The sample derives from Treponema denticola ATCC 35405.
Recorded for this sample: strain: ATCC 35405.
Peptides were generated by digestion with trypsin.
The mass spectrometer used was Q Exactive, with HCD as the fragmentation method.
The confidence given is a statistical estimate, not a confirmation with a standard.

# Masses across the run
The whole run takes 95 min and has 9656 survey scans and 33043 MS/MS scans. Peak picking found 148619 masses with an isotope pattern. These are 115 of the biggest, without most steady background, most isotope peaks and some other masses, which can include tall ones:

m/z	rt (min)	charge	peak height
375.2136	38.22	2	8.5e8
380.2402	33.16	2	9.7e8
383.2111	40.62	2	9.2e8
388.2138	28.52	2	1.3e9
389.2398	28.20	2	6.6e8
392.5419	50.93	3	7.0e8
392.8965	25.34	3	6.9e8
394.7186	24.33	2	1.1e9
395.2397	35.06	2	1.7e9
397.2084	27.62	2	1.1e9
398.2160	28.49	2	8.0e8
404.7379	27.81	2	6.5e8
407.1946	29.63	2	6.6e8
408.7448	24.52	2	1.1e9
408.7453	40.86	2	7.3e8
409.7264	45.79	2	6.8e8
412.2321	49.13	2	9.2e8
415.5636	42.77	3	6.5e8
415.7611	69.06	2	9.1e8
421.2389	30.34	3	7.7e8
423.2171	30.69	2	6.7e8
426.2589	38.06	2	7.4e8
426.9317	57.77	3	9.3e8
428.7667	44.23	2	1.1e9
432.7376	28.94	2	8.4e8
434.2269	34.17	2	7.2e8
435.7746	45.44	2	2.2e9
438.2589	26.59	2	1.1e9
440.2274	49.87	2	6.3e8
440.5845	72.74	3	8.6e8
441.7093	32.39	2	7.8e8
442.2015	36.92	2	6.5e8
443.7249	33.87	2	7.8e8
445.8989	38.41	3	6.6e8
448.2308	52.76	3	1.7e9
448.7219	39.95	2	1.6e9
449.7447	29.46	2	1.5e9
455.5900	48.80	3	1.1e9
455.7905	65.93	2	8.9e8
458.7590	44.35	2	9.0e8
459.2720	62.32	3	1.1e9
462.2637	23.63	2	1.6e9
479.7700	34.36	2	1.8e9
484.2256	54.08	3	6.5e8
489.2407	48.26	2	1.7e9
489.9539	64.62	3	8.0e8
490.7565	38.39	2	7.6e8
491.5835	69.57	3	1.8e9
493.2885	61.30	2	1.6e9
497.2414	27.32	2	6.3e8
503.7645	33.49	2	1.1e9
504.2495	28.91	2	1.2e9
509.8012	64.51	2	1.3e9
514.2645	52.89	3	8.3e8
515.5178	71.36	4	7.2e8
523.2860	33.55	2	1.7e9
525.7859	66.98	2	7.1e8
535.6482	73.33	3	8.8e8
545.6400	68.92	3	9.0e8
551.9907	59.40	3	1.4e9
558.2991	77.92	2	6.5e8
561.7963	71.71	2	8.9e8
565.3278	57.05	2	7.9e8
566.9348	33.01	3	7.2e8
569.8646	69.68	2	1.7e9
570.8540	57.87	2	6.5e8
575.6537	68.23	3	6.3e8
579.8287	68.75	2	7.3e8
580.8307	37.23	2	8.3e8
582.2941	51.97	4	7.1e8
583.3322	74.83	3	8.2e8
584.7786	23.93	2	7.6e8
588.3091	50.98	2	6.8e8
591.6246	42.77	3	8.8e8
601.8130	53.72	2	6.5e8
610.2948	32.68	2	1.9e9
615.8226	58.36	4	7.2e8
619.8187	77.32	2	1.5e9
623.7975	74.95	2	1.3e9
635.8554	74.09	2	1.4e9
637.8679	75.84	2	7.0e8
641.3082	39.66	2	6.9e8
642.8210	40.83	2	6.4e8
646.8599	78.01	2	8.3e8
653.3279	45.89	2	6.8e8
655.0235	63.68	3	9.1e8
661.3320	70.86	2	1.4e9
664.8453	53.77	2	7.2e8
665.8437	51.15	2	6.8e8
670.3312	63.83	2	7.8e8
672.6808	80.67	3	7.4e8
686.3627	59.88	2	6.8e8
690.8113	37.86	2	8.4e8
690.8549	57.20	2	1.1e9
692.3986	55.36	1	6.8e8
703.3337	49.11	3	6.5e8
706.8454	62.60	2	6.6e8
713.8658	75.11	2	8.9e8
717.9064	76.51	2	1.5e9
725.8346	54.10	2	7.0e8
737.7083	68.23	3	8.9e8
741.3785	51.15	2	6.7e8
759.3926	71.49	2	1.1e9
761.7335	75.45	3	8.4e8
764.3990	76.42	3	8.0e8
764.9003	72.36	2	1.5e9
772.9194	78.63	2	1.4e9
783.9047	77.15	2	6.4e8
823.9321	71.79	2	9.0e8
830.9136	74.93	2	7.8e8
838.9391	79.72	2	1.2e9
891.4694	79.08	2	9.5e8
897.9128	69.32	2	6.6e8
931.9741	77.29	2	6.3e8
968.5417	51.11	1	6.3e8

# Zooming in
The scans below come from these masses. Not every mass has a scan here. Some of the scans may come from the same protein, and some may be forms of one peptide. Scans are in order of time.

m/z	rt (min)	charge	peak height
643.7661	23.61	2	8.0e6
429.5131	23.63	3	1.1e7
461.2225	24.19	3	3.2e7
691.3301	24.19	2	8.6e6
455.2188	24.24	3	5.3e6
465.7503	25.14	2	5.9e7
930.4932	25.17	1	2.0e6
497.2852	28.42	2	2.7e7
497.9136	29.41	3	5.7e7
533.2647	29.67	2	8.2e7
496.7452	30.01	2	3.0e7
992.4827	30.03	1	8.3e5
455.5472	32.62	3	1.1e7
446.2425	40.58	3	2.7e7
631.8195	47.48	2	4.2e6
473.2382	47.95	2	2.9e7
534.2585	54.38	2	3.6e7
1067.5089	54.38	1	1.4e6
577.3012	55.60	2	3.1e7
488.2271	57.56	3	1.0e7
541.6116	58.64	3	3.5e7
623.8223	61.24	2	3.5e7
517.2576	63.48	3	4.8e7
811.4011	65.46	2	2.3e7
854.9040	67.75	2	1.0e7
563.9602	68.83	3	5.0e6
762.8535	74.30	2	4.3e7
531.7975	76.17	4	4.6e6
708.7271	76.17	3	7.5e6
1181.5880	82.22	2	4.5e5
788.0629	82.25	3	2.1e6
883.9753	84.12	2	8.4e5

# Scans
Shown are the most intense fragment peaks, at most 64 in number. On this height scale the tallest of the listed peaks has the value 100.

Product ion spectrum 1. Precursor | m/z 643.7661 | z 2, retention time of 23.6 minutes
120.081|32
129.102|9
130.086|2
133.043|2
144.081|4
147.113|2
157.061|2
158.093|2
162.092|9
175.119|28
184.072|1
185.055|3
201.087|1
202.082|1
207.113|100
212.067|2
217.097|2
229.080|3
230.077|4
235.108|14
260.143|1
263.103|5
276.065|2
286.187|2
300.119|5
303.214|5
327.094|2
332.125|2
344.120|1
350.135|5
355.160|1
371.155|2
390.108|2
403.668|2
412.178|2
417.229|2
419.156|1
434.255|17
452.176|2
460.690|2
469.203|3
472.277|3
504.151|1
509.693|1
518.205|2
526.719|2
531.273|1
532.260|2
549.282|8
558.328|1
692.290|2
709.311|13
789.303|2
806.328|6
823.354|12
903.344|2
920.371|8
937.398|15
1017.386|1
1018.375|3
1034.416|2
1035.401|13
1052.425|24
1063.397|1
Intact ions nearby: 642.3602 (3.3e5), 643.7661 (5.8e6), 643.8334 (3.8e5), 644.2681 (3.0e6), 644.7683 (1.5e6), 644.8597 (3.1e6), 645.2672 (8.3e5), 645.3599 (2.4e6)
Peak assignments:
175.12: y1 +R
303.21: y2 +K
434.26: y3 +M
549.28: y4 +D
709.31: y5 +C(cam)
355.16: y5 2+
823.35: y6 +N
412.18: y6 2+
937.40: y7 +N
469.20: y7 2+
1052.43: y8 +D
526.72: y8 2+
235.11: b2 +SF
350.14: b3 +D
158.09: y1-NH3
286.19: y2-NH3
417.23: y3-NH3
531.27: y4-H2O
532.26: y4-NH3
692.29: y5-NH3
806.33: y6-NH3
403.67: y6-NH3 2+
920.37: y7-NH3
460.69: y7-NH3 2+
1034.42: y8-H2O
1035.40: y8-NH3
518.21: y8-NH3 2+
217.10: b2-H2O
332.13: b3-H2O
207.11: a2
202.08: int(DN-CO)
230.08: int(DN)
260.14: int(MK)
263.10: int(FD)
276.07: int(C(cam)D)
344.12: int(DNN)
390.11: int(NC(cam)D)
504.15: int(DNNC(cam))
120.08: imm. F
133.04: imm. C(cam)
Best candidate: SFDNNC(cam)DMKR [high]
Protein: Transcription elongation factor GreA (greA, Q73J81)

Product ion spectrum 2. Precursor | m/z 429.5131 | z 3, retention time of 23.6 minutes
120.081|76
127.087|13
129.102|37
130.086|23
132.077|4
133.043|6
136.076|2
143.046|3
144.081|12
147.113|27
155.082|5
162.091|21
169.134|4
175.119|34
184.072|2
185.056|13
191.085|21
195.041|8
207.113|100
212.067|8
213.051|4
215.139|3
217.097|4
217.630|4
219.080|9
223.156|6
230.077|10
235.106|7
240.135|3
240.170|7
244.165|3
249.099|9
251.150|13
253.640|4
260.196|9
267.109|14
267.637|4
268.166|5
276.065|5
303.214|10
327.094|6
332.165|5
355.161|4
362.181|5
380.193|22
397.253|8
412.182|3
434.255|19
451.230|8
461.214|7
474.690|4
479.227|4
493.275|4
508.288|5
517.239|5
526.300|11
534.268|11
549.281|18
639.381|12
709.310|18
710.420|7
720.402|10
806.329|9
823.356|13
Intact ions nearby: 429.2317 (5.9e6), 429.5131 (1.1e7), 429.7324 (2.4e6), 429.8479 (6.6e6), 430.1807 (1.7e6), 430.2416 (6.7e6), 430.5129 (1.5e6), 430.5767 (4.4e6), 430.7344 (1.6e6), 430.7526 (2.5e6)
The same neutral mass as scan 1, at another charge and at about the same time. Shared peaks include scan 1's y1, y2, y3, y4, y5, y5 2+, y6 and y6 2+.
Peak assignments:
175.12: y1 +R
303.21: y2 +K
434.26: y3 +M
217.63: y3 2+
549.28: y4 +D
709.31: y5 +C(cam)
355.16: y5 2+
823.36: y6 +N
412.18: y6 2+
235.11: b2 +SF
806.33: y6-NH3
217.10: b2-H2O
207.11: a2
230.08: int(DN)
276.07: int(C(cam)D)
120.08: imm. F
133.04: imm. C(cam)
Best candidate: SFDNNC(cam)DMKR [high]
Protein: Transcription elongation factor GreA (greA, Q73J81)

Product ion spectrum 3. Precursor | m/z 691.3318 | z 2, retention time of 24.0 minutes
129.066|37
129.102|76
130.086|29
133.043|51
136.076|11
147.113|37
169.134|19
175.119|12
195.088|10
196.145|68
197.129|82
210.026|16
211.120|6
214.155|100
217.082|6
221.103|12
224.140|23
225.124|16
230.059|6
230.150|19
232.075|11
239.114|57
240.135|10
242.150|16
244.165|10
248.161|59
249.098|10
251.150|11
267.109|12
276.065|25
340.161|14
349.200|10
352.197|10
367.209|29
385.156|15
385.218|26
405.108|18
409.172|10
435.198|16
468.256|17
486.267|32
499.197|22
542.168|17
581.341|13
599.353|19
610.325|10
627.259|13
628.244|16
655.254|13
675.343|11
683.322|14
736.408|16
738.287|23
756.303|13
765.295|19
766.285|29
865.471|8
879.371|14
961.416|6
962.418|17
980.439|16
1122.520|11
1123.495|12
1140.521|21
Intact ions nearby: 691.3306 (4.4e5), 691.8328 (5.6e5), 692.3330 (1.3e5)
Peak assignments:
147.11: y1 +K
248.16: y2 +T
385.22: y3 +H
486.27: y4 +T
599.35: y5 +L
736.41: y6 +H
1140.52: y9 +C(cam)DE
242.15: b2 +QI
129.10: y1-H2O
130.09: y1-NH3
230.15: y2-H2O
367.21: y3-H2O
468.26: y4-H2O
581.34: y5-H2O
1123.50: y9-NH3
224.14: b2-H2O
225.12: b2-NH3
385.16: b3-NH3
499.20: b4-H2O
628.24: b5-H2O
765.30: b6-H2O
766.29: b6-NH3
879.37: b7-NH3
214.16: a2
211.12: int(TH-CO)
221.10: int(TH-H2O)
239.11: int(TH)
249.10: int(EH-H2O)
251.15: int(HL)
267.11: int(EH)
276.07: int(C(cam)D)
340.16: int(THT)
352.20: int(HLT)
405.11: int(C(cam)DE)
542.17: int(C(cam)DEH)
133.04: imm. C(cam)
Best candidate: QIC(cam)DEHLTHTK [high]
Protein: Transcription elongation factor GreA (greA, Q73J81)

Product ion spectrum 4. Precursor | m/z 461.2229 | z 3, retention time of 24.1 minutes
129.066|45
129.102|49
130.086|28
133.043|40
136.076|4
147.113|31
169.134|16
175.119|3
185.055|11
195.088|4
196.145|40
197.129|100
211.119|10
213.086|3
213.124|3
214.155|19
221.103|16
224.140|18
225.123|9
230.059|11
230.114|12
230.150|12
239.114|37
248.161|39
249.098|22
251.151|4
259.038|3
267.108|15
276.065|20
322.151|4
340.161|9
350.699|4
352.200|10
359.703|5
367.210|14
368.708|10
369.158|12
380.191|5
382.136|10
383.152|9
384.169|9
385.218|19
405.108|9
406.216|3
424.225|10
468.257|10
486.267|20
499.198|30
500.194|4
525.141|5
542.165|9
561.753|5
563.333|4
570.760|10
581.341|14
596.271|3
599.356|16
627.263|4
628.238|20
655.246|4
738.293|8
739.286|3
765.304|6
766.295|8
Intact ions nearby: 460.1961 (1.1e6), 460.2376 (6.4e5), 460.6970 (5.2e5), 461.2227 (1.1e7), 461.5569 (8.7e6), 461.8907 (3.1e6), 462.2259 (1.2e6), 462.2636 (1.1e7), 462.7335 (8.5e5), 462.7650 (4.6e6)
The same neutral mass as scan 3, at another charge and at about the same time. The peaks in common include scan 3's y1, y2, y3, y4 and y5.
Peak assignments:
147.11: y1 +K
248.16: y2 +T
385.22: y3 +H
486.27: y4 +T
599.36: y5 +L
368.71: y6 2+ +H
570.76: y9 2+ +C(cam)DE
129.10: y1-H2O
130.09: y1-NH3
230.15: y2-H2O
367.21: y3-H2O
468.26: y4-H2O
581.34: y5-H2O
359.70: y6-H2O 2+
424.23: y7-H2O 2+
561.75: y9-H2O 2+
224.14: b2-H2O
225.12: b2-NH3
384.17: b3-H2O
499.20: b4-H2O
628.24: b5-H2O
765.30: b6-H2O
383.15: b6-H2O 2+
214.16: a2
322.15: int(THT-H2O)
340.16: int(THT)
352.20: int(HLT)
380.19: int(EHL)
382.14: int(DEH)
405.11: int(C(cam)DE)
542.17: int(C(cam)DEH)
133.04: imm. C(cam)
Best candidate: QIC(cam)DEHLTHTK [high]
Protein: Transcription elongation factor GreA (greA, Q73J81)

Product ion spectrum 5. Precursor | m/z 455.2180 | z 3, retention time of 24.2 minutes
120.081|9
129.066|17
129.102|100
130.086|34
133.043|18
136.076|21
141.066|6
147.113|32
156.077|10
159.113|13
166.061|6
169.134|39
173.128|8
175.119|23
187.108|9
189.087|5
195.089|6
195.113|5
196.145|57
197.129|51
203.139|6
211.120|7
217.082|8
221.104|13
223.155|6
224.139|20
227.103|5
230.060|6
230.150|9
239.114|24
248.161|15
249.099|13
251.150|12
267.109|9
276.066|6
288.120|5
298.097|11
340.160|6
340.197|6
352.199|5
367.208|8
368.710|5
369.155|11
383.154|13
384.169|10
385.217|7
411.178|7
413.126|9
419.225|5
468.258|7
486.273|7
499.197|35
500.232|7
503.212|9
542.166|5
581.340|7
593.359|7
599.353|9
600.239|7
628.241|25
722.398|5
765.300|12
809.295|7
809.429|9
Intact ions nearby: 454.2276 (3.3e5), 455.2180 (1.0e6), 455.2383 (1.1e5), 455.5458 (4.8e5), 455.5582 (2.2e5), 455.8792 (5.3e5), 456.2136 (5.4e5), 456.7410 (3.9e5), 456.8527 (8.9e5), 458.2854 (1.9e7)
Relative to scan 4, the neutral mass is about 18.01 Da lighter. The peaks in common include scan 4's y1, y2, y3, y4, y5 and y6 2+.
Peak assignments:
147.11: y1 +K
248.16: y2 +T
385.22: y3 +H
486.27: y4 +T
599.35: y5 +L
368.71: y6 2+ +H
499.20: b4
628.24: b5 +E
765.30: b6 +H
383.15: b6 2+
129.10: y1-H2O
130.09: y1-NH3
230.15: y2-H2O
367.21: y3-H2O
468.26: y4-H2O
581.34: y5-H2O
224.14: b2-H2O
384.17: b3-H2O
340.16: int(THT)
352.20: int(HLT)
133.04: imm. C(cam)
Best candidate: QIC(cam)D(-h2o)EHLTHTK [low]; or QIC(cam)DE(-h2o)HLTHTK [very low]
These differ only in where the modification sits.
Protein: Transcription elongation factor GreA (greA, Q73J81)

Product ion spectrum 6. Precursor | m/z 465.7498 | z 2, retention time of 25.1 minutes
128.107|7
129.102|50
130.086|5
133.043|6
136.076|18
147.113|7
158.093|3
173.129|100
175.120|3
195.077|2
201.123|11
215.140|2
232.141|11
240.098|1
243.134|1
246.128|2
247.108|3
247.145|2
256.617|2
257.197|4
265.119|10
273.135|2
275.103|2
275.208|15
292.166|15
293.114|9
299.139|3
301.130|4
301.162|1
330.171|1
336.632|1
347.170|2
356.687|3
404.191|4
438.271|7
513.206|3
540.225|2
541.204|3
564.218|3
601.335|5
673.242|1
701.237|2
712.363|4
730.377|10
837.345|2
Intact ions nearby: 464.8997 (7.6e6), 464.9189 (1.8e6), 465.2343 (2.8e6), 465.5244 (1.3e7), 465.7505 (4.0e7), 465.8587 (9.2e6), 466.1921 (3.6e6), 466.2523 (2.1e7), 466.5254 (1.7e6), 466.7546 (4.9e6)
Peak assignments:
147.11: y1 +K
275.21: y2 +K
438.27: y3 +Y
601.34: y4 +Y
730.38: y5 +E
201.12: b2 +SI
129.10: y1-H2O
130.09: y1-NH3
257.20: y2-H2O
712.36: y5-H2O
356.69: y5-H2O 2+
173.13: a2
215.14: int(IE-CO)
243.13: int(IE)
265.12: int(EY-CO)
275.10: int(EY-H2O)
292.17: int(YK)
293.11: int(EY)
136.08: imm. Y
Best candidate: SIEYYKK [high]
Protein: Transcription elongation factor GreA (greA, Q73J81)

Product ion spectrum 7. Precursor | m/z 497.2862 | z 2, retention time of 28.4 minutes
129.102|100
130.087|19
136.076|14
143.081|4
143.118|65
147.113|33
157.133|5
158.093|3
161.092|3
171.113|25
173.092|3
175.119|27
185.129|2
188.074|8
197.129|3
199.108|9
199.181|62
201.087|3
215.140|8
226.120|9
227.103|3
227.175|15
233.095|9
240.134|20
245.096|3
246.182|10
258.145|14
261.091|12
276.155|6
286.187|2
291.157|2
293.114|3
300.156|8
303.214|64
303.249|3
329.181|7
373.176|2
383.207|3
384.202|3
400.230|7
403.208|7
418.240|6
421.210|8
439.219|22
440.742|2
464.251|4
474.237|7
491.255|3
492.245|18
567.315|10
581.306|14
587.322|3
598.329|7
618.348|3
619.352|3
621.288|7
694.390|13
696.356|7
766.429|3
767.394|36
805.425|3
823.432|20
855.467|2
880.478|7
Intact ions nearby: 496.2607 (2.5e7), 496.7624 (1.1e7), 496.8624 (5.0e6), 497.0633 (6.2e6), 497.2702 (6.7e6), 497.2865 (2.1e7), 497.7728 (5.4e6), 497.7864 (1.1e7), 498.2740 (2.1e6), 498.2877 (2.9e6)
Peak assignments:
147.11: y1 +K
276.16: y2 +E
439.22: y3 +Y
567.32: y4 +K
696.36: y5 +E
767.39: y6 +A
384.20: y6 2+
880.48: y7 +L
440.74: y7 2+
227.18: b2 +LL
129.10: y1-H2O
130.09: y1-NH3
258.15: y2-H2O
421.21: y3-H2O
199.18: a2
329.18: int(AEK)
492.25: int(AEKY)
136.08: imm. Y
Best candidate: LLAEKYEK [high]
Protein: Transcription elongation factor GreA (greA, Q73J81)

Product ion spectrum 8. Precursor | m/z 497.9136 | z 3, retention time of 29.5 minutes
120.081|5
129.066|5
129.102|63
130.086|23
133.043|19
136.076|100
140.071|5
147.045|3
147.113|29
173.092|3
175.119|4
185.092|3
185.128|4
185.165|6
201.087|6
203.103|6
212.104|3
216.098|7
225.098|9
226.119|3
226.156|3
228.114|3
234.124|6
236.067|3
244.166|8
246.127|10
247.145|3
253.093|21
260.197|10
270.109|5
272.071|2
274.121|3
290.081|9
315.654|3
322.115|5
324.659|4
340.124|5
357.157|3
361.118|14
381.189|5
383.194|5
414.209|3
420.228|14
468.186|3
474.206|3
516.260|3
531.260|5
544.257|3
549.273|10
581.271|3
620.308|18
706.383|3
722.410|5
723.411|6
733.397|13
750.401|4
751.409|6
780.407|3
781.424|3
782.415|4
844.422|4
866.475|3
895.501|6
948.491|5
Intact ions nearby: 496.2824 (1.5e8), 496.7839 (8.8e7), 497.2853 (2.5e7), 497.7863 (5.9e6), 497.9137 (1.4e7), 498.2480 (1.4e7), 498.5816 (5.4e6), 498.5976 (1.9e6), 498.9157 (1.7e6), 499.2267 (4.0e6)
Peak assignments:
147.11: y1 +K
260.20: y2 +I
420.23: y3 +C(cam)
549.27: y4 +E
620.31: y5 +A
733.40: y6 +L
948.49: y8 +SQ
544.26: b4
129.10: y1-H2O
130.09: y1-NH3
531.26: y4-H2O
844.42: y7-NH3
516.26: a4
173.09: int(AE-CO)
185.13: int(LA)
201.09: int(AE)
216.10: int(SQ)
225.10: int(HS)
246.13: int(C(cam)I-CO)
253.09: int(DH)
272.07: int(EC(cam)-H2O)
274.12: int(C(cam)I)
290.08: int(EC(cam))
322.12: int(DHS-H2O)
340.12: int(DHS)
361.12: int(AEC(cam))
381.19: int(KDH)
468.19: int(DHSQ)
474.21: int(LAEC(cam))
133.04: imm. C(cam)
136.08: imm. Y
Best candidate: YKDHSQLAEC(cam)IK [high]
Protein: Transcription elongation factor GreA (greA, Q73J81)

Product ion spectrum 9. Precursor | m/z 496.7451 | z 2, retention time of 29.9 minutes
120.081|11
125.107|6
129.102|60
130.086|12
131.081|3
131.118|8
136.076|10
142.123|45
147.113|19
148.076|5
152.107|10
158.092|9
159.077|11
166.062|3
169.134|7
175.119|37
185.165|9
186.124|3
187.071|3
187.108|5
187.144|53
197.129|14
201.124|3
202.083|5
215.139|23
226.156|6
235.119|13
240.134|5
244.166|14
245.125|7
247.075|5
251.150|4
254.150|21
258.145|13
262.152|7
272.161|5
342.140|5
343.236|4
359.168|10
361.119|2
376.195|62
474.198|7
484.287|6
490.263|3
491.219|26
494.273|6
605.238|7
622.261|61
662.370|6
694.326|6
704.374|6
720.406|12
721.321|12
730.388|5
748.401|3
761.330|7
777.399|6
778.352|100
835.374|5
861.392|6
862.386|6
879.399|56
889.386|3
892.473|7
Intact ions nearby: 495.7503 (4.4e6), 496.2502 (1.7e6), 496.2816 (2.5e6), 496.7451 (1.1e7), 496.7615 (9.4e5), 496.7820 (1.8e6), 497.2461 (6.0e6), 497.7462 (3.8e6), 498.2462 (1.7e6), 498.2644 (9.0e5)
Peak assignments:
175.12: y1 +R
262.15: y2 +S
376.20: y3 +N
491.22: y4 +D
622.26: y5 +M
778.35: y7 +GV
879.40: y8 +T
215.14: b2 +IT
272.16: b3 +G
158.09: y1-NH3
245.13: y2-NH3
359.17: y3-NH3
474.20: y4-NH3
605.24: y5-NH3
761.33: y7-NH3
861.39: y8-H2O
197.13: b2-H2O
254.15: b3-H2O
187.14: a2
244.17: a3
131.08: int(TG-CO)
159.08: int(TG)
202.08: int(NS)
240.13: int(TGV-H2O)
247.08: int(MD)
258.15: int(TGV)
361.12: int(MDN)
Best candidate: ITGVMDNSR [high]
Protein: Transcription elongation factor GreA (greA, Q73J81)

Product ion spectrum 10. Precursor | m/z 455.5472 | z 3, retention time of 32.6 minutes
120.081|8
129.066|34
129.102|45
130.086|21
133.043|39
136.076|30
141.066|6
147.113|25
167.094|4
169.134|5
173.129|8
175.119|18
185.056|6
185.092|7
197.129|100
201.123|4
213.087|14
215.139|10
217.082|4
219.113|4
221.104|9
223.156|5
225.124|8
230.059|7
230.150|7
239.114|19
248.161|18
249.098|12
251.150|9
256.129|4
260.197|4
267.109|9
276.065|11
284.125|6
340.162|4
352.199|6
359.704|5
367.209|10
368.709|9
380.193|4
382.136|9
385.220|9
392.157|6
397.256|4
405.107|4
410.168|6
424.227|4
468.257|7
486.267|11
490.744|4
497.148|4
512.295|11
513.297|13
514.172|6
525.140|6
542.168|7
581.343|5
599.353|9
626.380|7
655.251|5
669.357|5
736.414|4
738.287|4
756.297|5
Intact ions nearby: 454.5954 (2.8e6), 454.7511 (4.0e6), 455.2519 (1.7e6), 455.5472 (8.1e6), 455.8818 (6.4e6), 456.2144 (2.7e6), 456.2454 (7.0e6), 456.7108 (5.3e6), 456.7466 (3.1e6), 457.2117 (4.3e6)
Compared with scan 4, this peptide measures about 17.03 Da lighter. Recurring here: that scan's y1, y2, y3, y4, y5 and y6 2+.
Peak assignments:
147.11: y1 +K
248.16: y2 +T
385.22: y3 +H
486.27: y4 +T
599.35: y5 +L
736.41: y6 +H
368.71: y6 2+
490.74: y8 2+ +DE
225.12: b2 +(pyro)-QI
129.10: y1-H2O
130.09: y1-NH3
230.15: y2-H2O
367.21: y3-H2O
468.26: y4-H2O
581.34: y5-H2O
359.70: y6-H2O 2+
424.23: y7-H2O 2+
197.13: a2
340.16: int(THT)
352.20: int(HLT)
380.19: int(EHL)
382.14: int(DEH)
405.11: int(C(cam)DE)
542.17: int(C(cam)DEH)
133.04: imm. C(cam)
Best candidate: (pyro)-QIC(cam)DEHLTHTK [high]
Protein: Transcription elongation factor GreA (greA, Q73J81)

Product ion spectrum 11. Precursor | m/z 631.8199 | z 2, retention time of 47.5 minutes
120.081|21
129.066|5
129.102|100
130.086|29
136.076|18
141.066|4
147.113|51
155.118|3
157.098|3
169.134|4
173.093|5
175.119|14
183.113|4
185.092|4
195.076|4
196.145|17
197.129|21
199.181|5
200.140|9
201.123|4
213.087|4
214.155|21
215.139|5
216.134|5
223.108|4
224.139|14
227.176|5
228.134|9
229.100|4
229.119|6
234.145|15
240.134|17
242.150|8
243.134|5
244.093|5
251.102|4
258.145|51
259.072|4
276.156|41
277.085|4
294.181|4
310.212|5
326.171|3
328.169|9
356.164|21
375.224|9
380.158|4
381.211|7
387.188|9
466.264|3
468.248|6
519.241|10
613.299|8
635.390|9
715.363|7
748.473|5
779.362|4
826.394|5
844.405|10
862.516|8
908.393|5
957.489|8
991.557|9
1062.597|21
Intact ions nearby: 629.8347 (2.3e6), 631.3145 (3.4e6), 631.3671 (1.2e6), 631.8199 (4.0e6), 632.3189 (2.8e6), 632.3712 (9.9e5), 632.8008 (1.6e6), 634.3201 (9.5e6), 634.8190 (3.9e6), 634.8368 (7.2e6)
Peak assignments:
147.11: y1 +K
276.16: y2 +E
519.24: y4 +NE
779.36: y6 +M(ox)L
242.15: b2 +QL
129.10: y1-H2O
130.09: y1-NH3
258.15: y2-H2O
387.19: y3-H2O
715.36: y6-CH4SO
844.41: y7-CH4SO
957.49: y8-CH4SO
224.14: b2-H2O
466.26: b4-H2O
613.30: b5-H2O
214.16: a2
Best candidate: QLIEM(ox)LNEEK [high]
Protein: Transcription elongation factor GreA (greA, Q73J81)

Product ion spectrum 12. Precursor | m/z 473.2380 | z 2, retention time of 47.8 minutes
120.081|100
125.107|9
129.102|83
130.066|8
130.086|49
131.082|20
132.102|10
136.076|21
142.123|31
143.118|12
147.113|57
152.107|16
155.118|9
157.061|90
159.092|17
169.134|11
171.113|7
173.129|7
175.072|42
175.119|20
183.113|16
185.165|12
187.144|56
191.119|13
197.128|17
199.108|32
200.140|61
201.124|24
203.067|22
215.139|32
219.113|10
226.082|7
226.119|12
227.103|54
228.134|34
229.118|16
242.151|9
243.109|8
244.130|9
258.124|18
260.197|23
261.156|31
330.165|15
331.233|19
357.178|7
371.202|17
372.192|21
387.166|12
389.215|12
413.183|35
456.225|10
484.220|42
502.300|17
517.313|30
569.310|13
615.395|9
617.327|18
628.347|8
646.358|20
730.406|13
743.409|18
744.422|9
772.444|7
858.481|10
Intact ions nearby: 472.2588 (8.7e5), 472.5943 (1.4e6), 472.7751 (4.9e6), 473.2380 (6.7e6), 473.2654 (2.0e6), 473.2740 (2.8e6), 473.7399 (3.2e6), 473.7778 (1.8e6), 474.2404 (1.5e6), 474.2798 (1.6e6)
Peak assignments:
147.11: y1 +K
260.20: y2 +L
331.23: y3 +A
517.31: y4 +W
646.36: y5 +E
743.41: y6 +P
203.07: b2 +SD
129.10: y1-H2O
130.09: y1-NH3
628.35: y5-H2O
175.07: a2
387.17: int(EWA)
413.18: int(PEW)
484.22: int(PEWA)
159.09: imm. W
Best candidate: SDPEWALK [high]
Protein: Transcription elongation factor GreA (greA, Q73J81)

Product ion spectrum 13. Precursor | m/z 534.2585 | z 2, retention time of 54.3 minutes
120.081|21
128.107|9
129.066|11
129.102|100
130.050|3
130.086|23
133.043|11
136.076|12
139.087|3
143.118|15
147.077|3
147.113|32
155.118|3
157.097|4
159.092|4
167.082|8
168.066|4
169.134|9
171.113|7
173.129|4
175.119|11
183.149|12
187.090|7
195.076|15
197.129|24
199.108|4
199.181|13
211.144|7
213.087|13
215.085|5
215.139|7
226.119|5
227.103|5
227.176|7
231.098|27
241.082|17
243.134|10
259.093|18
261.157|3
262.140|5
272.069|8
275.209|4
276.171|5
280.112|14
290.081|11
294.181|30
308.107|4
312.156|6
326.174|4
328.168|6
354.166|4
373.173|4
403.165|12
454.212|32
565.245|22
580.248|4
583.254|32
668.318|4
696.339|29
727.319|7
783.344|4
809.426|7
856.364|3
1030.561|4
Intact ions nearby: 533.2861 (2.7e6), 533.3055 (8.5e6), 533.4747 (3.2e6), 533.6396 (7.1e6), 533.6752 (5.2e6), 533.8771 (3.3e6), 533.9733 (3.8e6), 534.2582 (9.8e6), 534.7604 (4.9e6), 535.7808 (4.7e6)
Peak assignments:
147.11: y1 +K
294.18: y2 +F
454.21: y3 +C(cam)
583.25: y4 +E
696.34: y5 +I
809.43: y6 +I
259.09: b2 +EE
129.10: y1-H2O
130.09: y1-NH3
276.17: y2-H2O
565.25: y4-H2O
241.08: b2-H2O
354.17: b3-H2O
231.10: a2
403.17: int(IEC(cam))
120.08: imm. F
133.04: imm. C(cam)
Best candidate: EEIIEC(cam)FK [high]
Protein: Transcription elongation factor GreA (greA, Q73J81)

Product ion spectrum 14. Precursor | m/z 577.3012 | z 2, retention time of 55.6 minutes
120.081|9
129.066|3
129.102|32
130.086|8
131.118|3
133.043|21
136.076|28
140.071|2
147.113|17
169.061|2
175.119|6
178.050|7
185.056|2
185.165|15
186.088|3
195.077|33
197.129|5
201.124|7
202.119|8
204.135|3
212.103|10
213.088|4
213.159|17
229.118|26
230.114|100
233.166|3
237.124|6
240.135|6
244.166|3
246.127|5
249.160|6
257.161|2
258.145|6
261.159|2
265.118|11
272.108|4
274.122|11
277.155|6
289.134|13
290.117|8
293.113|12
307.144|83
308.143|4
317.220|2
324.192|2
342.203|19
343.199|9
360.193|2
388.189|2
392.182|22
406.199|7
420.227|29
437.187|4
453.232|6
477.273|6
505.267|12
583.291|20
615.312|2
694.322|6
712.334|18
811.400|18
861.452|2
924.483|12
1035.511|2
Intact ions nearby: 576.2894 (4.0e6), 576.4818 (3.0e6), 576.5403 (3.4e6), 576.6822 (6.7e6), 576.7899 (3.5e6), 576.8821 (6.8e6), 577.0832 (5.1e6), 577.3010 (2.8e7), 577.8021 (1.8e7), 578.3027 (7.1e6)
Peak assignments:
147.11: y1 +K
307.14: y2 +C(cam)
420.23: y3 +L
583.29: y4 +Y
712.33: y5 +E
811.40: y6 +V
924.48: y7 +I
230.11: b2 +TQ
343.20: b3 +I
129.10: y1-H2O
130.09: y1-NH3
289.13: y2-H2O
290.12: y2-NH3
694.32: y5-H2O
1035.51: y8-NH3
212.10: b2-H2O
213.09: b2-NH3
202.12: a2
185.17: int(IV-CO)
201.12: int(VE-CO)
213.16: int(IV)
229.12: int(VE)
246.13: int(LC(cam)-CO)
249.16: int(YL-CO)
265.12: int(EY-CO)
274.12: int(LC(cam))
277.16: int(YL)
293.11: int(EY)
324.19: int(IVE-H2O)
342.20: int(IVE)
388.19: int(EYL-H2O)
392.18: int(VEY)
406.20: int(EYL)
437.19: int(YLC(cam))
505.27: int(IVEY)
133.04: imm. C(cam)
136.08: imm. Y
Best candidate: TQIVEYLC(cam)K [high]
Protein: Transcription elongation factor GreA (greA, Q73J81)

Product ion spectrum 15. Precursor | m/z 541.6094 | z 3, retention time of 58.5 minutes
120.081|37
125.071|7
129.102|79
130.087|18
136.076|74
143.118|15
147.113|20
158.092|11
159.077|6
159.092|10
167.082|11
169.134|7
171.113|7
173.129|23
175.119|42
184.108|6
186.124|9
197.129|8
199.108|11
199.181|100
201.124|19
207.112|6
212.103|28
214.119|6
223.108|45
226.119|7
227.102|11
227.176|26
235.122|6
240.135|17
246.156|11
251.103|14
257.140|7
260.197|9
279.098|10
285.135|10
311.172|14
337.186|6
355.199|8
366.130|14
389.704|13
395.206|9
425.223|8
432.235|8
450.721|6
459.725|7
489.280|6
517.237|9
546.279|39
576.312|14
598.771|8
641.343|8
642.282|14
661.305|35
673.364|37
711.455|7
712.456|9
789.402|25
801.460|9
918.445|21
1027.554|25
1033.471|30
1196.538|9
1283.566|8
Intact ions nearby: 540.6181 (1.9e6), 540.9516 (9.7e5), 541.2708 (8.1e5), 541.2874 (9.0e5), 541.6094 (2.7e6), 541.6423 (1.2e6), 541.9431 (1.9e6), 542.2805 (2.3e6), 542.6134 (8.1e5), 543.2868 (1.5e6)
Peak assignments:
175.12: y1 +R
246.16: y2 +A
432.24: y3 +W
546.28: y4 +N
661.31: y5 +D
789.40: y6 +K
395.21: y6 2+
918.45: y7 +E
459.73: y7 2+
1033.47: y8 +D
517.24: y8 2+
1196.54: y9 +Y
598.77: y9 2+
1283.57: y10 +S
642.28: y10 2+
227.18: b2 +LI
158.09: y1-NH3
450.72: y7-H2O 2+
199.18: a2
173.13: int(LS-CO)
201.12: int(LS)
223.11: int(SY-CO)
251.10: int(SY)
279.10: int(YD)
366.13: int(SYD)
136.08: imm. Y
159.09: imm. W
Best candidate: LILSYDEKDNWAR [high]
Protein: Transcription elongation factor GreA (greA, Q73J81)

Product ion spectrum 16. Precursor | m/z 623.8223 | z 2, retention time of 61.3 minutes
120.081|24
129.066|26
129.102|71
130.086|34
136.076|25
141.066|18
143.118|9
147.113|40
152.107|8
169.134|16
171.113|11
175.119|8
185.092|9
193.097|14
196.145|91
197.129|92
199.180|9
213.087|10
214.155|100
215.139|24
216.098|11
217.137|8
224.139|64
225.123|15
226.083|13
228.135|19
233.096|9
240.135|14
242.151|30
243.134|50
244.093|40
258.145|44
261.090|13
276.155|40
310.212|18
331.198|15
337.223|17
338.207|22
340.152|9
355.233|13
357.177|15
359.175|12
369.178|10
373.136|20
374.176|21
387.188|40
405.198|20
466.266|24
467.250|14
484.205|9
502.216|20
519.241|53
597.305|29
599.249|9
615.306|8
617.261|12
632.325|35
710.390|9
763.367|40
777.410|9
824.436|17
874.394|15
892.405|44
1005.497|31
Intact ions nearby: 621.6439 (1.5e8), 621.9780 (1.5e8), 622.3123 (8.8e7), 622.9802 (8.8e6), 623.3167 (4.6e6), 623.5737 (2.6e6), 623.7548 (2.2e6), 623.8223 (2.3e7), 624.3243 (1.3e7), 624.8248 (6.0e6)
Compared with scan 11, the neutral mass is about 16.00 Da lighter. Recurring here: scan 11's b2, y1, y2 and y4. Moved by the same mass: scan 11's y6 to 763.37.
Peak assignments:
147.11: y1 +K
276.16: y2 +E
405.20: y3 +E
519.24: y4 +N
632.33: y5 +L
763.37: y6 +M
892.41: y7 +E
1005.50: y8 +I
242.15: b2 +QL
355.23: b3 +I
129.10: y1-H2O
130.09: y1-NH3
258.15: y2-H2O
387.19: y3-H2O
502.22: y4-NH3
874.39: y7-H2O
224.14: b2-H2O
225.12: b2-NH3
337.22: b3-H2O
338.21: b3-NH3
466.27: b4-H2O
467.25: b4-NH3
597.31: b5-H2O
710.39: b6-H2O
824.44: b7-H2O
214.16: a2
215.14: int(IE-CO)
216.10: int(NE-CO)
226.08: int(NE-H2O)
228.14: int(LN)
233.10: int(EM-CO)
243.13: int(IE)
244.09: int(NE)
261.09: int(EM)
357.18: int(LNE)
359.18: int(MLN)
373.14: int(NEE)
374.18: int(IEM)
Best candidate: QLIEMLNEEK [high]
Protein: Transcription elongation factor GreA (greA, Q73J81)

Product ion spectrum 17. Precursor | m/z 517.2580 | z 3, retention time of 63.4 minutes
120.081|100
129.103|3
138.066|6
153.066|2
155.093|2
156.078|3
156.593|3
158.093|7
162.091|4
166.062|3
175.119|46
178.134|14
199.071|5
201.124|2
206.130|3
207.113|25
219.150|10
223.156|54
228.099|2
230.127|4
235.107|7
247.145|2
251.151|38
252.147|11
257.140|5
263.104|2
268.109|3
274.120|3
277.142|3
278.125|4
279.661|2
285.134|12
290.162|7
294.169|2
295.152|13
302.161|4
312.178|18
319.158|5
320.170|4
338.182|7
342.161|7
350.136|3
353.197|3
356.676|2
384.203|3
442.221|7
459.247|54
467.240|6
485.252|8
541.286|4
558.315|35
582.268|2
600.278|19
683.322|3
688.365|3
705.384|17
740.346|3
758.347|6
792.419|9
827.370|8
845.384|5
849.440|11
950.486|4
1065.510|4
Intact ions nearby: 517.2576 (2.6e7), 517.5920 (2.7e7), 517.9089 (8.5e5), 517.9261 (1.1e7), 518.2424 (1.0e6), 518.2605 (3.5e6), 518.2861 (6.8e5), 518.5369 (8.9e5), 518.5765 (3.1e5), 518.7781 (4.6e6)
Peak assignments:
175.12: y1 +R
312.18: y2 +H
156.59: y2 2+
459.25: y3 +F
230.13: y3 2+
558.32: y4 +V
279.66: y4 2+
705.38: y5 +F
353.20: y5 2+
792.42: y6 +S
849.44: y7 +G
950.49: y8 +T
1065.51: y9 +D
251.15: b2 +HI
338.18: b3 +S
485.25: b4 +F
600.28: b5 +D
758.35: b7 +TG
845.38: b8 +S
158.09: y1-NH3
294.17: y2-H2O
295.15: y2-NH3
442.22: y3-NH3
541.29: y4-NH3
320.17: b3-H2O
467.24: b4-H2O
582.27: b5-H2O
683.32: b6-H2O
342.16: b6-H2O 2+
827.37: b8-H2O
223.16: a2
201.12: int(IS)
207.11: int(SF-CO)
219.15: int(FV-CO)
235.11: int(SF)
247.15: int(FV)
257.14: int(FH-CO)
263.10: int(FD)
285.13: int(FH)
350.14: int(SFD)
384.20: int(VFH)
120.08: imm. F
Best candidate: HISFDTGSFVFHR [high]
Protein: Transcription elongation factor GreA (greA, Q73J81)

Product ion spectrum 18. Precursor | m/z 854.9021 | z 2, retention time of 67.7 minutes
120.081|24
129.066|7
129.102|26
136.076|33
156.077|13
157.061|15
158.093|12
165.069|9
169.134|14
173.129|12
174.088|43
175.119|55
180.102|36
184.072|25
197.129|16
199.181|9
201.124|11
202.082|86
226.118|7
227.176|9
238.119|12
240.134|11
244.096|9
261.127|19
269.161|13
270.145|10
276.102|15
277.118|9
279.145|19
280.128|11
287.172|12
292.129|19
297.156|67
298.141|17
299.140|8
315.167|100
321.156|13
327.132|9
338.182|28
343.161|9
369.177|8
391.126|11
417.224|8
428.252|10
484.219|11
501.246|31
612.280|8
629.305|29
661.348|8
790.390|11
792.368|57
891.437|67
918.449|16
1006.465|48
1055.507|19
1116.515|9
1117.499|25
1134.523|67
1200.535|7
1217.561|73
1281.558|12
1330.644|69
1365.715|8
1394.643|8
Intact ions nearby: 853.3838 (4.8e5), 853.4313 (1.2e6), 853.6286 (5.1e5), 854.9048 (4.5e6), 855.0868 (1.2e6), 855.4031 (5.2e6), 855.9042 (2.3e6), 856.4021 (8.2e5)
Peak assignments:
175.12: y1 +R
338.18: y2 +Y
501.25: y3 +Y
629.31: y4 +Q
792.37: y5 +Y
891.44: y6 +V
1006.47: y7 +D
1134.52: y8 +Q
1281.56: y9 +M(ox)
1394.64: y10 +L
202.08: b2 +NS
315.17: b3 +I
428.25: b4 +L
158.09: y1-NH3
321.16: y2-NH3
484.22: y3-NH3
612.28: y4-NH3
1116.52: y8-H2O
1117.50: y8-NH3
1217.56: y9-CH4SO
1330.64: y10-CH4SO
184.07: b2-H2O
297.16: b3-H2O
298.14: b3-NH3
174.09: a2
287.17: a3
173.13: int(SI-CO)
199.18: int(IL-CO)
201.12: int(SI)
227.18: int(IL)
261.13: int(LM(ox))
276.10: int(M(ox)Q)
292.13: int(YQ)
299.14: int(YY-CO)
327.13: int(YY)
343.16: int(QDV)
391.13: int(M(ox)QD)
136.08: imm. Y
Best candidate: NSILM(ox)QDVYQYYR [high]
Protein: Transcription elongation factor GreA (greA, Q73J81)

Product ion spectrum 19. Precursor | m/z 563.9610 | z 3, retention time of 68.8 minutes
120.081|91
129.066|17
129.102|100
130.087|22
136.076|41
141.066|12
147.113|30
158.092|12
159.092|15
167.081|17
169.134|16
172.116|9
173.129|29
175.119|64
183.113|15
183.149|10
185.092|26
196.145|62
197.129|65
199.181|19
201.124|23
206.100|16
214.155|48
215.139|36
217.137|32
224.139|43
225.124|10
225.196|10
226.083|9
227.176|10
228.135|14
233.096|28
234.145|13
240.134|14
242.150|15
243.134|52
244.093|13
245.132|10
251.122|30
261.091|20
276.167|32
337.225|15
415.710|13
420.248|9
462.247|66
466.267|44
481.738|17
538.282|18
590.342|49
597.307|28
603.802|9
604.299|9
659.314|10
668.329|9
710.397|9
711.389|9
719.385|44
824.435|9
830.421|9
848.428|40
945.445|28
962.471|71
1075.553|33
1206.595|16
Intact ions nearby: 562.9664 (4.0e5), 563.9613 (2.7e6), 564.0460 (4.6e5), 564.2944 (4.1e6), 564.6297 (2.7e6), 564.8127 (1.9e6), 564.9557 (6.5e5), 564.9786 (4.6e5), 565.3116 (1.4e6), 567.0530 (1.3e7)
Against scan 16, the neutral mass is about 443.23 Da heavier. The peaks in common include that scan's b2. Shifted by that mass: scan 16's y1 to 590.34 (y4 here), y2 to 719.39 (y5 here), y3 to 848.43 (y6 here), y4 to 962.47 (y7 here), y5 to 1075.55 (y8 here).
Peak assignments:
175.12: y1 +R
276.17: y2 +T
462.25: y3 +W
590.34: y4 +K
719.39: y5 +E
848.43: y6 +E
962.47: y7 +N
481.74: y7 2+
1075.55: y8 +L
538.28: y8 2+
1206.60: y9 +M
603.80: y9 2+
668.33: y10 2+ +E
242.15: b2 +QL
158.09: y1-NH3
830.42: y6-H2O
415.71: y6-H2O 2+
945.45: y7-NH3
659.31: y10-H2O 2+
224.14: b2-H2O
225.12: b2-NH3
337.23: b3-H2O
466.27: b4-H2O
597.31: b5-H2O
710.40: b6-H2O
824.44: b7-H2O
214.16: a2
199.18: int(LI-CO)
215.14: int(IE-CO)
217.14: int(ML-CO)
226.08: int(NE-H2O)
227.18: int(LI)
228.14: int(LN)
233.10: int(EM-CO)
243.13: int(IE)
244.09: int(NE)
245.13: int(ML)
261.09: int(EM)
159.09: imm. W
604.30: y9 2+ 13C
Best candidate: QLIEMLNEEKWTR [high]
Protein: Transcription elongation factor GreA (greA, Q73J81)

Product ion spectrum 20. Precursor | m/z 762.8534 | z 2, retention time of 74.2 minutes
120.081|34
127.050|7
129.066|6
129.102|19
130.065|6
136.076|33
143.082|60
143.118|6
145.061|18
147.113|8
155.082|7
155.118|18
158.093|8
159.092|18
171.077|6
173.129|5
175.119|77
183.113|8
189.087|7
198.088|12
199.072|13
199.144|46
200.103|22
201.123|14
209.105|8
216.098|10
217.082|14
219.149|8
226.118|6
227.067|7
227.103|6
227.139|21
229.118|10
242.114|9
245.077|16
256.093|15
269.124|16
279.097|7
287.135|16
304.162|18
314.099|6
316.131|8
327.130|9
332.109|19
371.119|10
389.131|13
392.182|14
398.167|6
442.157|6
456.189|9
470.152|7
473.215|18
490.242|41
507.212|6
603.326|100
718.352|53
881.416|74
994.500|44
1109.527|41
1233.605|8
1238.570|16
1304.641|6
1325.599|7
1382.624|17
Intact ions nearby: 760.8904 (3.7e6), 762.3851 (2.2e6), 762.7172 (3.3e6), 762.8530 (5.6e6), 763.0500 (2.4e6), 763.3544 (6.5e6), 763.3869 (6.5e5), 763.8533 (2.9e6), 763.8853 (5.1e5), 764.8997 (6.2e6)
Peak assignments:
175.12: y1 +R
304.16: y2 +E
490.24: y3 +W
603.33: y4 +I
718.35: y5 +D
881.42: y6 +Y
994.50: y7 +L
1109.53: y8 +D
1238.57: y9 +E
1325.60: y10 +S
1382.62: y11 +G
143.08: b2 +AA
200.10: b3 +G
287.14: b4 +S
158.09: y1-NH3
473.22: y3-NH3
269.12: b4-H2O
398.17: b5-H2O
127.05: int(GS-H2O)
129.07: int(AG)
145.06: int(GS)
189.09: int(SE-CO)
198.09: int(AGS-H2O)
199.07: int(SE-H2O)
201.12: int(DL-CO)
216.10: int(AGS)
217.08: int(SE)
227.07: int(ED-H2O)
229.12: int(DL)
245.08: int(ED)
279.10: int(YD)
314.10: int(SED-H2O)
316.13: int(WE)
332.11: int(SED)
389.13: int(GSED)
392.18: int(DLY)
507.21: int(DLYD)
136.08: imm. Y
159.09: imm. W
Best candidate: AAGSEDLYDIWER [high]
Protein: Transcription elongation factor GreA (greA, Q73J81)

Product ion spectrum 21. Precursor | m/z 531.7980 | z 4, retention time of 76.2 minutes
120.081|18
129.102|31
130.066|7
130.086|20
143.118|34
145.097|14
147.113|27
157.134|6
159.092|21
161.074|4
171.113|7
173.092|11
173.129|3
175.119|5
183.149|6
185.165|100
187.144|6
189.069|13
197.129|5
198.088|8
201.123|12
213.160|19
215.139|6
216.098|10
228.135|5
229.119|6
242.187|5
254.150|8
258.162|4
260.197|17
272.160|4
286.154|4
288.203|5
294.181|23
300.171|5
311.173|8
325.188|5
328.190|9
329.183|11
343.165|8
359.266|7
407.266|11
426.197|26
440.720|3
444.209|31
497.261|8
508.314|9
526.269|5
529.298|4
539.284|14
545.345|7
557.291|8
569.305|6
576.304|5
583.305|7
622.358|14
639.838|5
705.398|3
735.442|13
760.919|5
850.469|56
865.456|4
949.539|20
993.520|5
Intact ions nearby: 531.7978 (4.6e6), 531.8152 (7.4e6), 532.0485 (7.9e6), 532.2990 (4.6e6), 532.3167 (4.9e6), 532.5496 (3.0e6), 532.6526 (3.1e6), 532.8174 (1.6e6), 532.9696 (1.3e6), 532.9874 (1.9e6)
Peak assignments:
147.11: y1 +K
260.20: y2 +L
359.27: y3 +V
545.35: y4 +W
705.40: y11 2+
189.07: b2 +MG
129.10: y1-H2O
130.09: y1-NH3
242.19: y2-H2O
760.92: y12-NH3 2+
161.07: a2
159.09: imm. W
Best candidate: MGITALQTLDREHIWVLK [fairly high]
Protein: Transcription elongation factor GreA (greA, Q73J81)

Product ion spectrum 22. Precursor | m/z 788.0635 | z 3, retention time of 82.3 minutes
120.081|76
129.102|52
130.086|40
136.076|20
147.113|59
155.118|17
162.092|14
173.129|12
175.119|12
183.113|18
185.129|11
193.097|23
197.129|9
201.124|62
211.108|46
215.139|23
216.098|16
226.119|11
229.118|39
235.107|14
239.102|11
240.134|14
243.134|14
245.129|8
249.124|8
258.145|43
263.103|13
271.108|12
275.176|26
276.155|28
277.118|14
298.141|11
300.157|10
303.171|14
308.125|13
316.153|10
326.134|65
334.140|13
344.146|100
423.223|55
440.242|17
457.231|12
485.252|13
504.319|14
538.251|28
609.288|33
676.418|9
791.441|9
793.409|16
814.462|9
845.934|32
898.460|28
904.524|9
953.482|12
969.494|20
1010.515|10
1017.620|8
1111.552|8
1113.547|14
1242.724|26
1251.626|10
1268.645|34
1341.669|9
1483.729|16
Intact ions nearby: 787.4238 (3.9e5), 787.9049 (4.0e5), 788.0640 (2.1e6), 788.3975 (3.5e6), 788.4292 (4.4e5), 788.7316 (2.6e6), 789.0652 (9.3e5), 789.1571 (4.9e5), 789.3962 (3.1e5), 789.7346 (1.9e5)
Peak assignments:
147.11: y1 +K
276.16: y2 +E
423.22: y3 +F
538.25: y4 +D
609.29: y5 +A
793.41: y7 +AI
1251.63: y11
845.93: y14 2+ +PWR
953.48: y16 2+ +SQ
229.12: b2 +(ac)-VS
344.15: b3 +D
457.23: b4 +L
1111.55: b9
129.10: y1-H2O
130.09: y1-NH3
258.15: y2-H2O
211.11: b2-H2O
326.13: b3-H2O
201.12: a2
316.15: a3
185.13: int(AI)
197.13: int(PV)
216.10: int(SQ)
226.12: int(QP)
235.11: int(FD-CO)
249.12: int(FE-CO)
263.10: int(FD)
277.12: int(FE)
300.16: int(DAI)
334.14: int(FDA)
440.24: int(PWR)
120.08: imm. F
Best candidate: (ac)-VSDLSQPWRPVFDAIADFEK [fairly high]
Protein: Transcription elongation factor GreA (greA, Q73J81)

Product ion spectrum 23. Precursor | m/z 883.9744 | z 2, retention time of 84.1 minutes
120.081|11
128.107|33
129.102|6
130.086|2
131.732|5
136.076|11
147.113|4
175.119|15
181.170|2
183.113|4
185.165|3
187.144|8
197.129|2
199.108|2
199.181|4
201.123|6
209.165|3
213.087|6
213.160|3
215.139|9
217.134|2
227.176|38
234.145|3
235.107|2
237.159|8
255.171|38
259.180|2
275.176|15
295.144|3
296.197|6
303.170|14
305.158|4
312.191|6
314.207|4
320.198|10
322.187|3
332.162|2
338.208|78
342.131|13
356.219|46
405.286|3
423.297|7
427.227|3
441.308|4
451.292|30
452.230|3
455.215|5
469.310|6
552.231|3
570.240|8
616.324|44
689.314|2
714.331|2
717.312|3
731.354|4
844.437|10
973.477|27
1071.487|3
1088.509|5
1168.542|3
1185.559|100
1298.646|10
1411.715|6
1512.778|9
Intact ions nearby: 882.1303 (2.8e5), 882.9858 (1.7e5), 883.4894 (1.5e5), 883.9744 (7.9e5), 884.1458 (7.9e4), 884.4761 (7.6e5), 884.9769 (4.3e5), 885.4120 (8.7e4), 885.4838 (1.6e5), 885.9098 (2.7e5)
Peak assignments:
175.12: y1 +R
322.19: y2 +F
616.32: y4 +FF
731.35: y5 +D
844.44: y6 +I
973.48: y7 +E
1088.51: y8 +D
1185.56: y9 +P
1298.65: y10 +I
1411.72: y11 +L
1512.78: y12 +T
255.17: b2 +(ac)-LV
356.22: b3 +T
305.16: y2-NH3
452.23: y3-NH3
714.33: y5-NH3
1071.49: y8-NH3
1168.54: y9-NH3
237.16: b2-H2O
338.21: b3-H2O
451.29: b4-H2O
128.11: a1
227.18: a2
183.11: int(VT-H2O)
187.14: int(TL-CO)
197.13: int(TL-H2O)
201.12: int(VT)
213.09: int(PD)
215.14: int(TL)
295.14: int(FF)
296.20: int(VTL-H2O)
314.21: int(VTL)
342.13: int(PDE)
455.22: int(IPDE)
570.24: int(PDEID)
717.31: int(PDEIDF)
120.08: imm. F
Best candidate: (ac)-LVTLIPDEIDFFFR [fairly high]
Protein: Transcription elongation factor GreA (greA, Q73J81)

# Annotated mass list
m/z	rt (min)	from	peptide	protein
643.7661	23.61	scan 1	SFDNNC(cam)DMKR	greA
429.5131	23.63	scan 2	SFDNNC(cam)DMKR	greA
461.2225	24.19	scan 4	QIC(cam)DEHLTHTK	greA
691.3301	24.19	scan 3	QIC(cam)DEHLTHTK	greA
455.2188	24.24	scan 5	QIC(cam)D(-h2o)EHLTHTK (site uncertain)	greA
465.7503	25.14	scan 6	SIEYYKK	greA
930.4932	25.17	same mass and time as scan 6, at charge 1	SIEYYKK	greA
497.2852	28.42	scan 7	LLAEKYEK	greA
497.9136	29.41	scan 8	YKDHSQLAEC(cam)IK	greA
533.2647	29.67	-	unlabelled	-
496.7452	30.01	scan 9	ITGVMDNSR	greA
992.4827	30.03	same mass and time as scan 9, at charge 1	ITGVMDNSR	greA
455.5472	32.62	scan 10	(pyro)-QIC(cam)DEHLTHTK	greA
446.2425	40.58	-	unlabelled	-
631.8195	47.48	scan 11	QLIEM(ox)LNEEK	greA
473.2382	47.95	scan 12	SDPEWALK	greA
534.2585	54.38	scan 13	EEIIEC(cam)FK	greA
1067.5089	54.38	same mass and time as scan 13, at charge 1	EEIIEC(cam)FK	greA
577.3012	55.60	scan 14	TQIVEYLC(cam)K	greA
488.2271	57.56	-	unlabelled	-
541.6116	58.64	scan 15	LILSYDEKDNWAR	greA
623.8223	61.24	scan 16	QLIEMLNEEK	greA
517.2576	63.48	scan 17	HISFDTGSFVFHR	greA
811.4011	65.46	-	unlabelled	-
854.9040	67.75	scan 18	NSILM(ox)QDVYQYYR	greA
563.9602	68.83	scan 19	QLIEMLNEEKWTR	greA
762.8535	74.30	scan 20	AAGSEDLYDIWER	greA
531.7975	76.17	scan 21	MGITALQTLDREHIWVLK	greA
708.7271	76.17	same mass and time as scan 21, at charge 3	MGITALQTLDREHIWVLK	greA
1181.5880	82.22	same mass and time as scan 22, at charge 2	(ac)-VSDLSQPWRPVFDAIADFEK	greA
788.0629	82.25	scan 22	(ac)-VSDLSQPWRPVFDAIADFEK	greA
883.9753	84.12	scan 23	(ac)-LVTLIPDEIDFFFR	greA

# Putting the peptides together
- Scans 1, 2, 3, 4, 5, 6, 7, 8, 9, 10, 11, 12, 13, 14, 15, 16, 17, 18, 19, 20, 21, 22 and 23: 18 peptides of Transcription elongation factor GreA (greA, Q73J81). These scans cover residues 7-19, 51-61, 98-106, 127-139, 153-160, 167-173, 194-207, 212-233, 247-267, 270-314, 345-362, 376-383 and 388-397 of its 901 residues.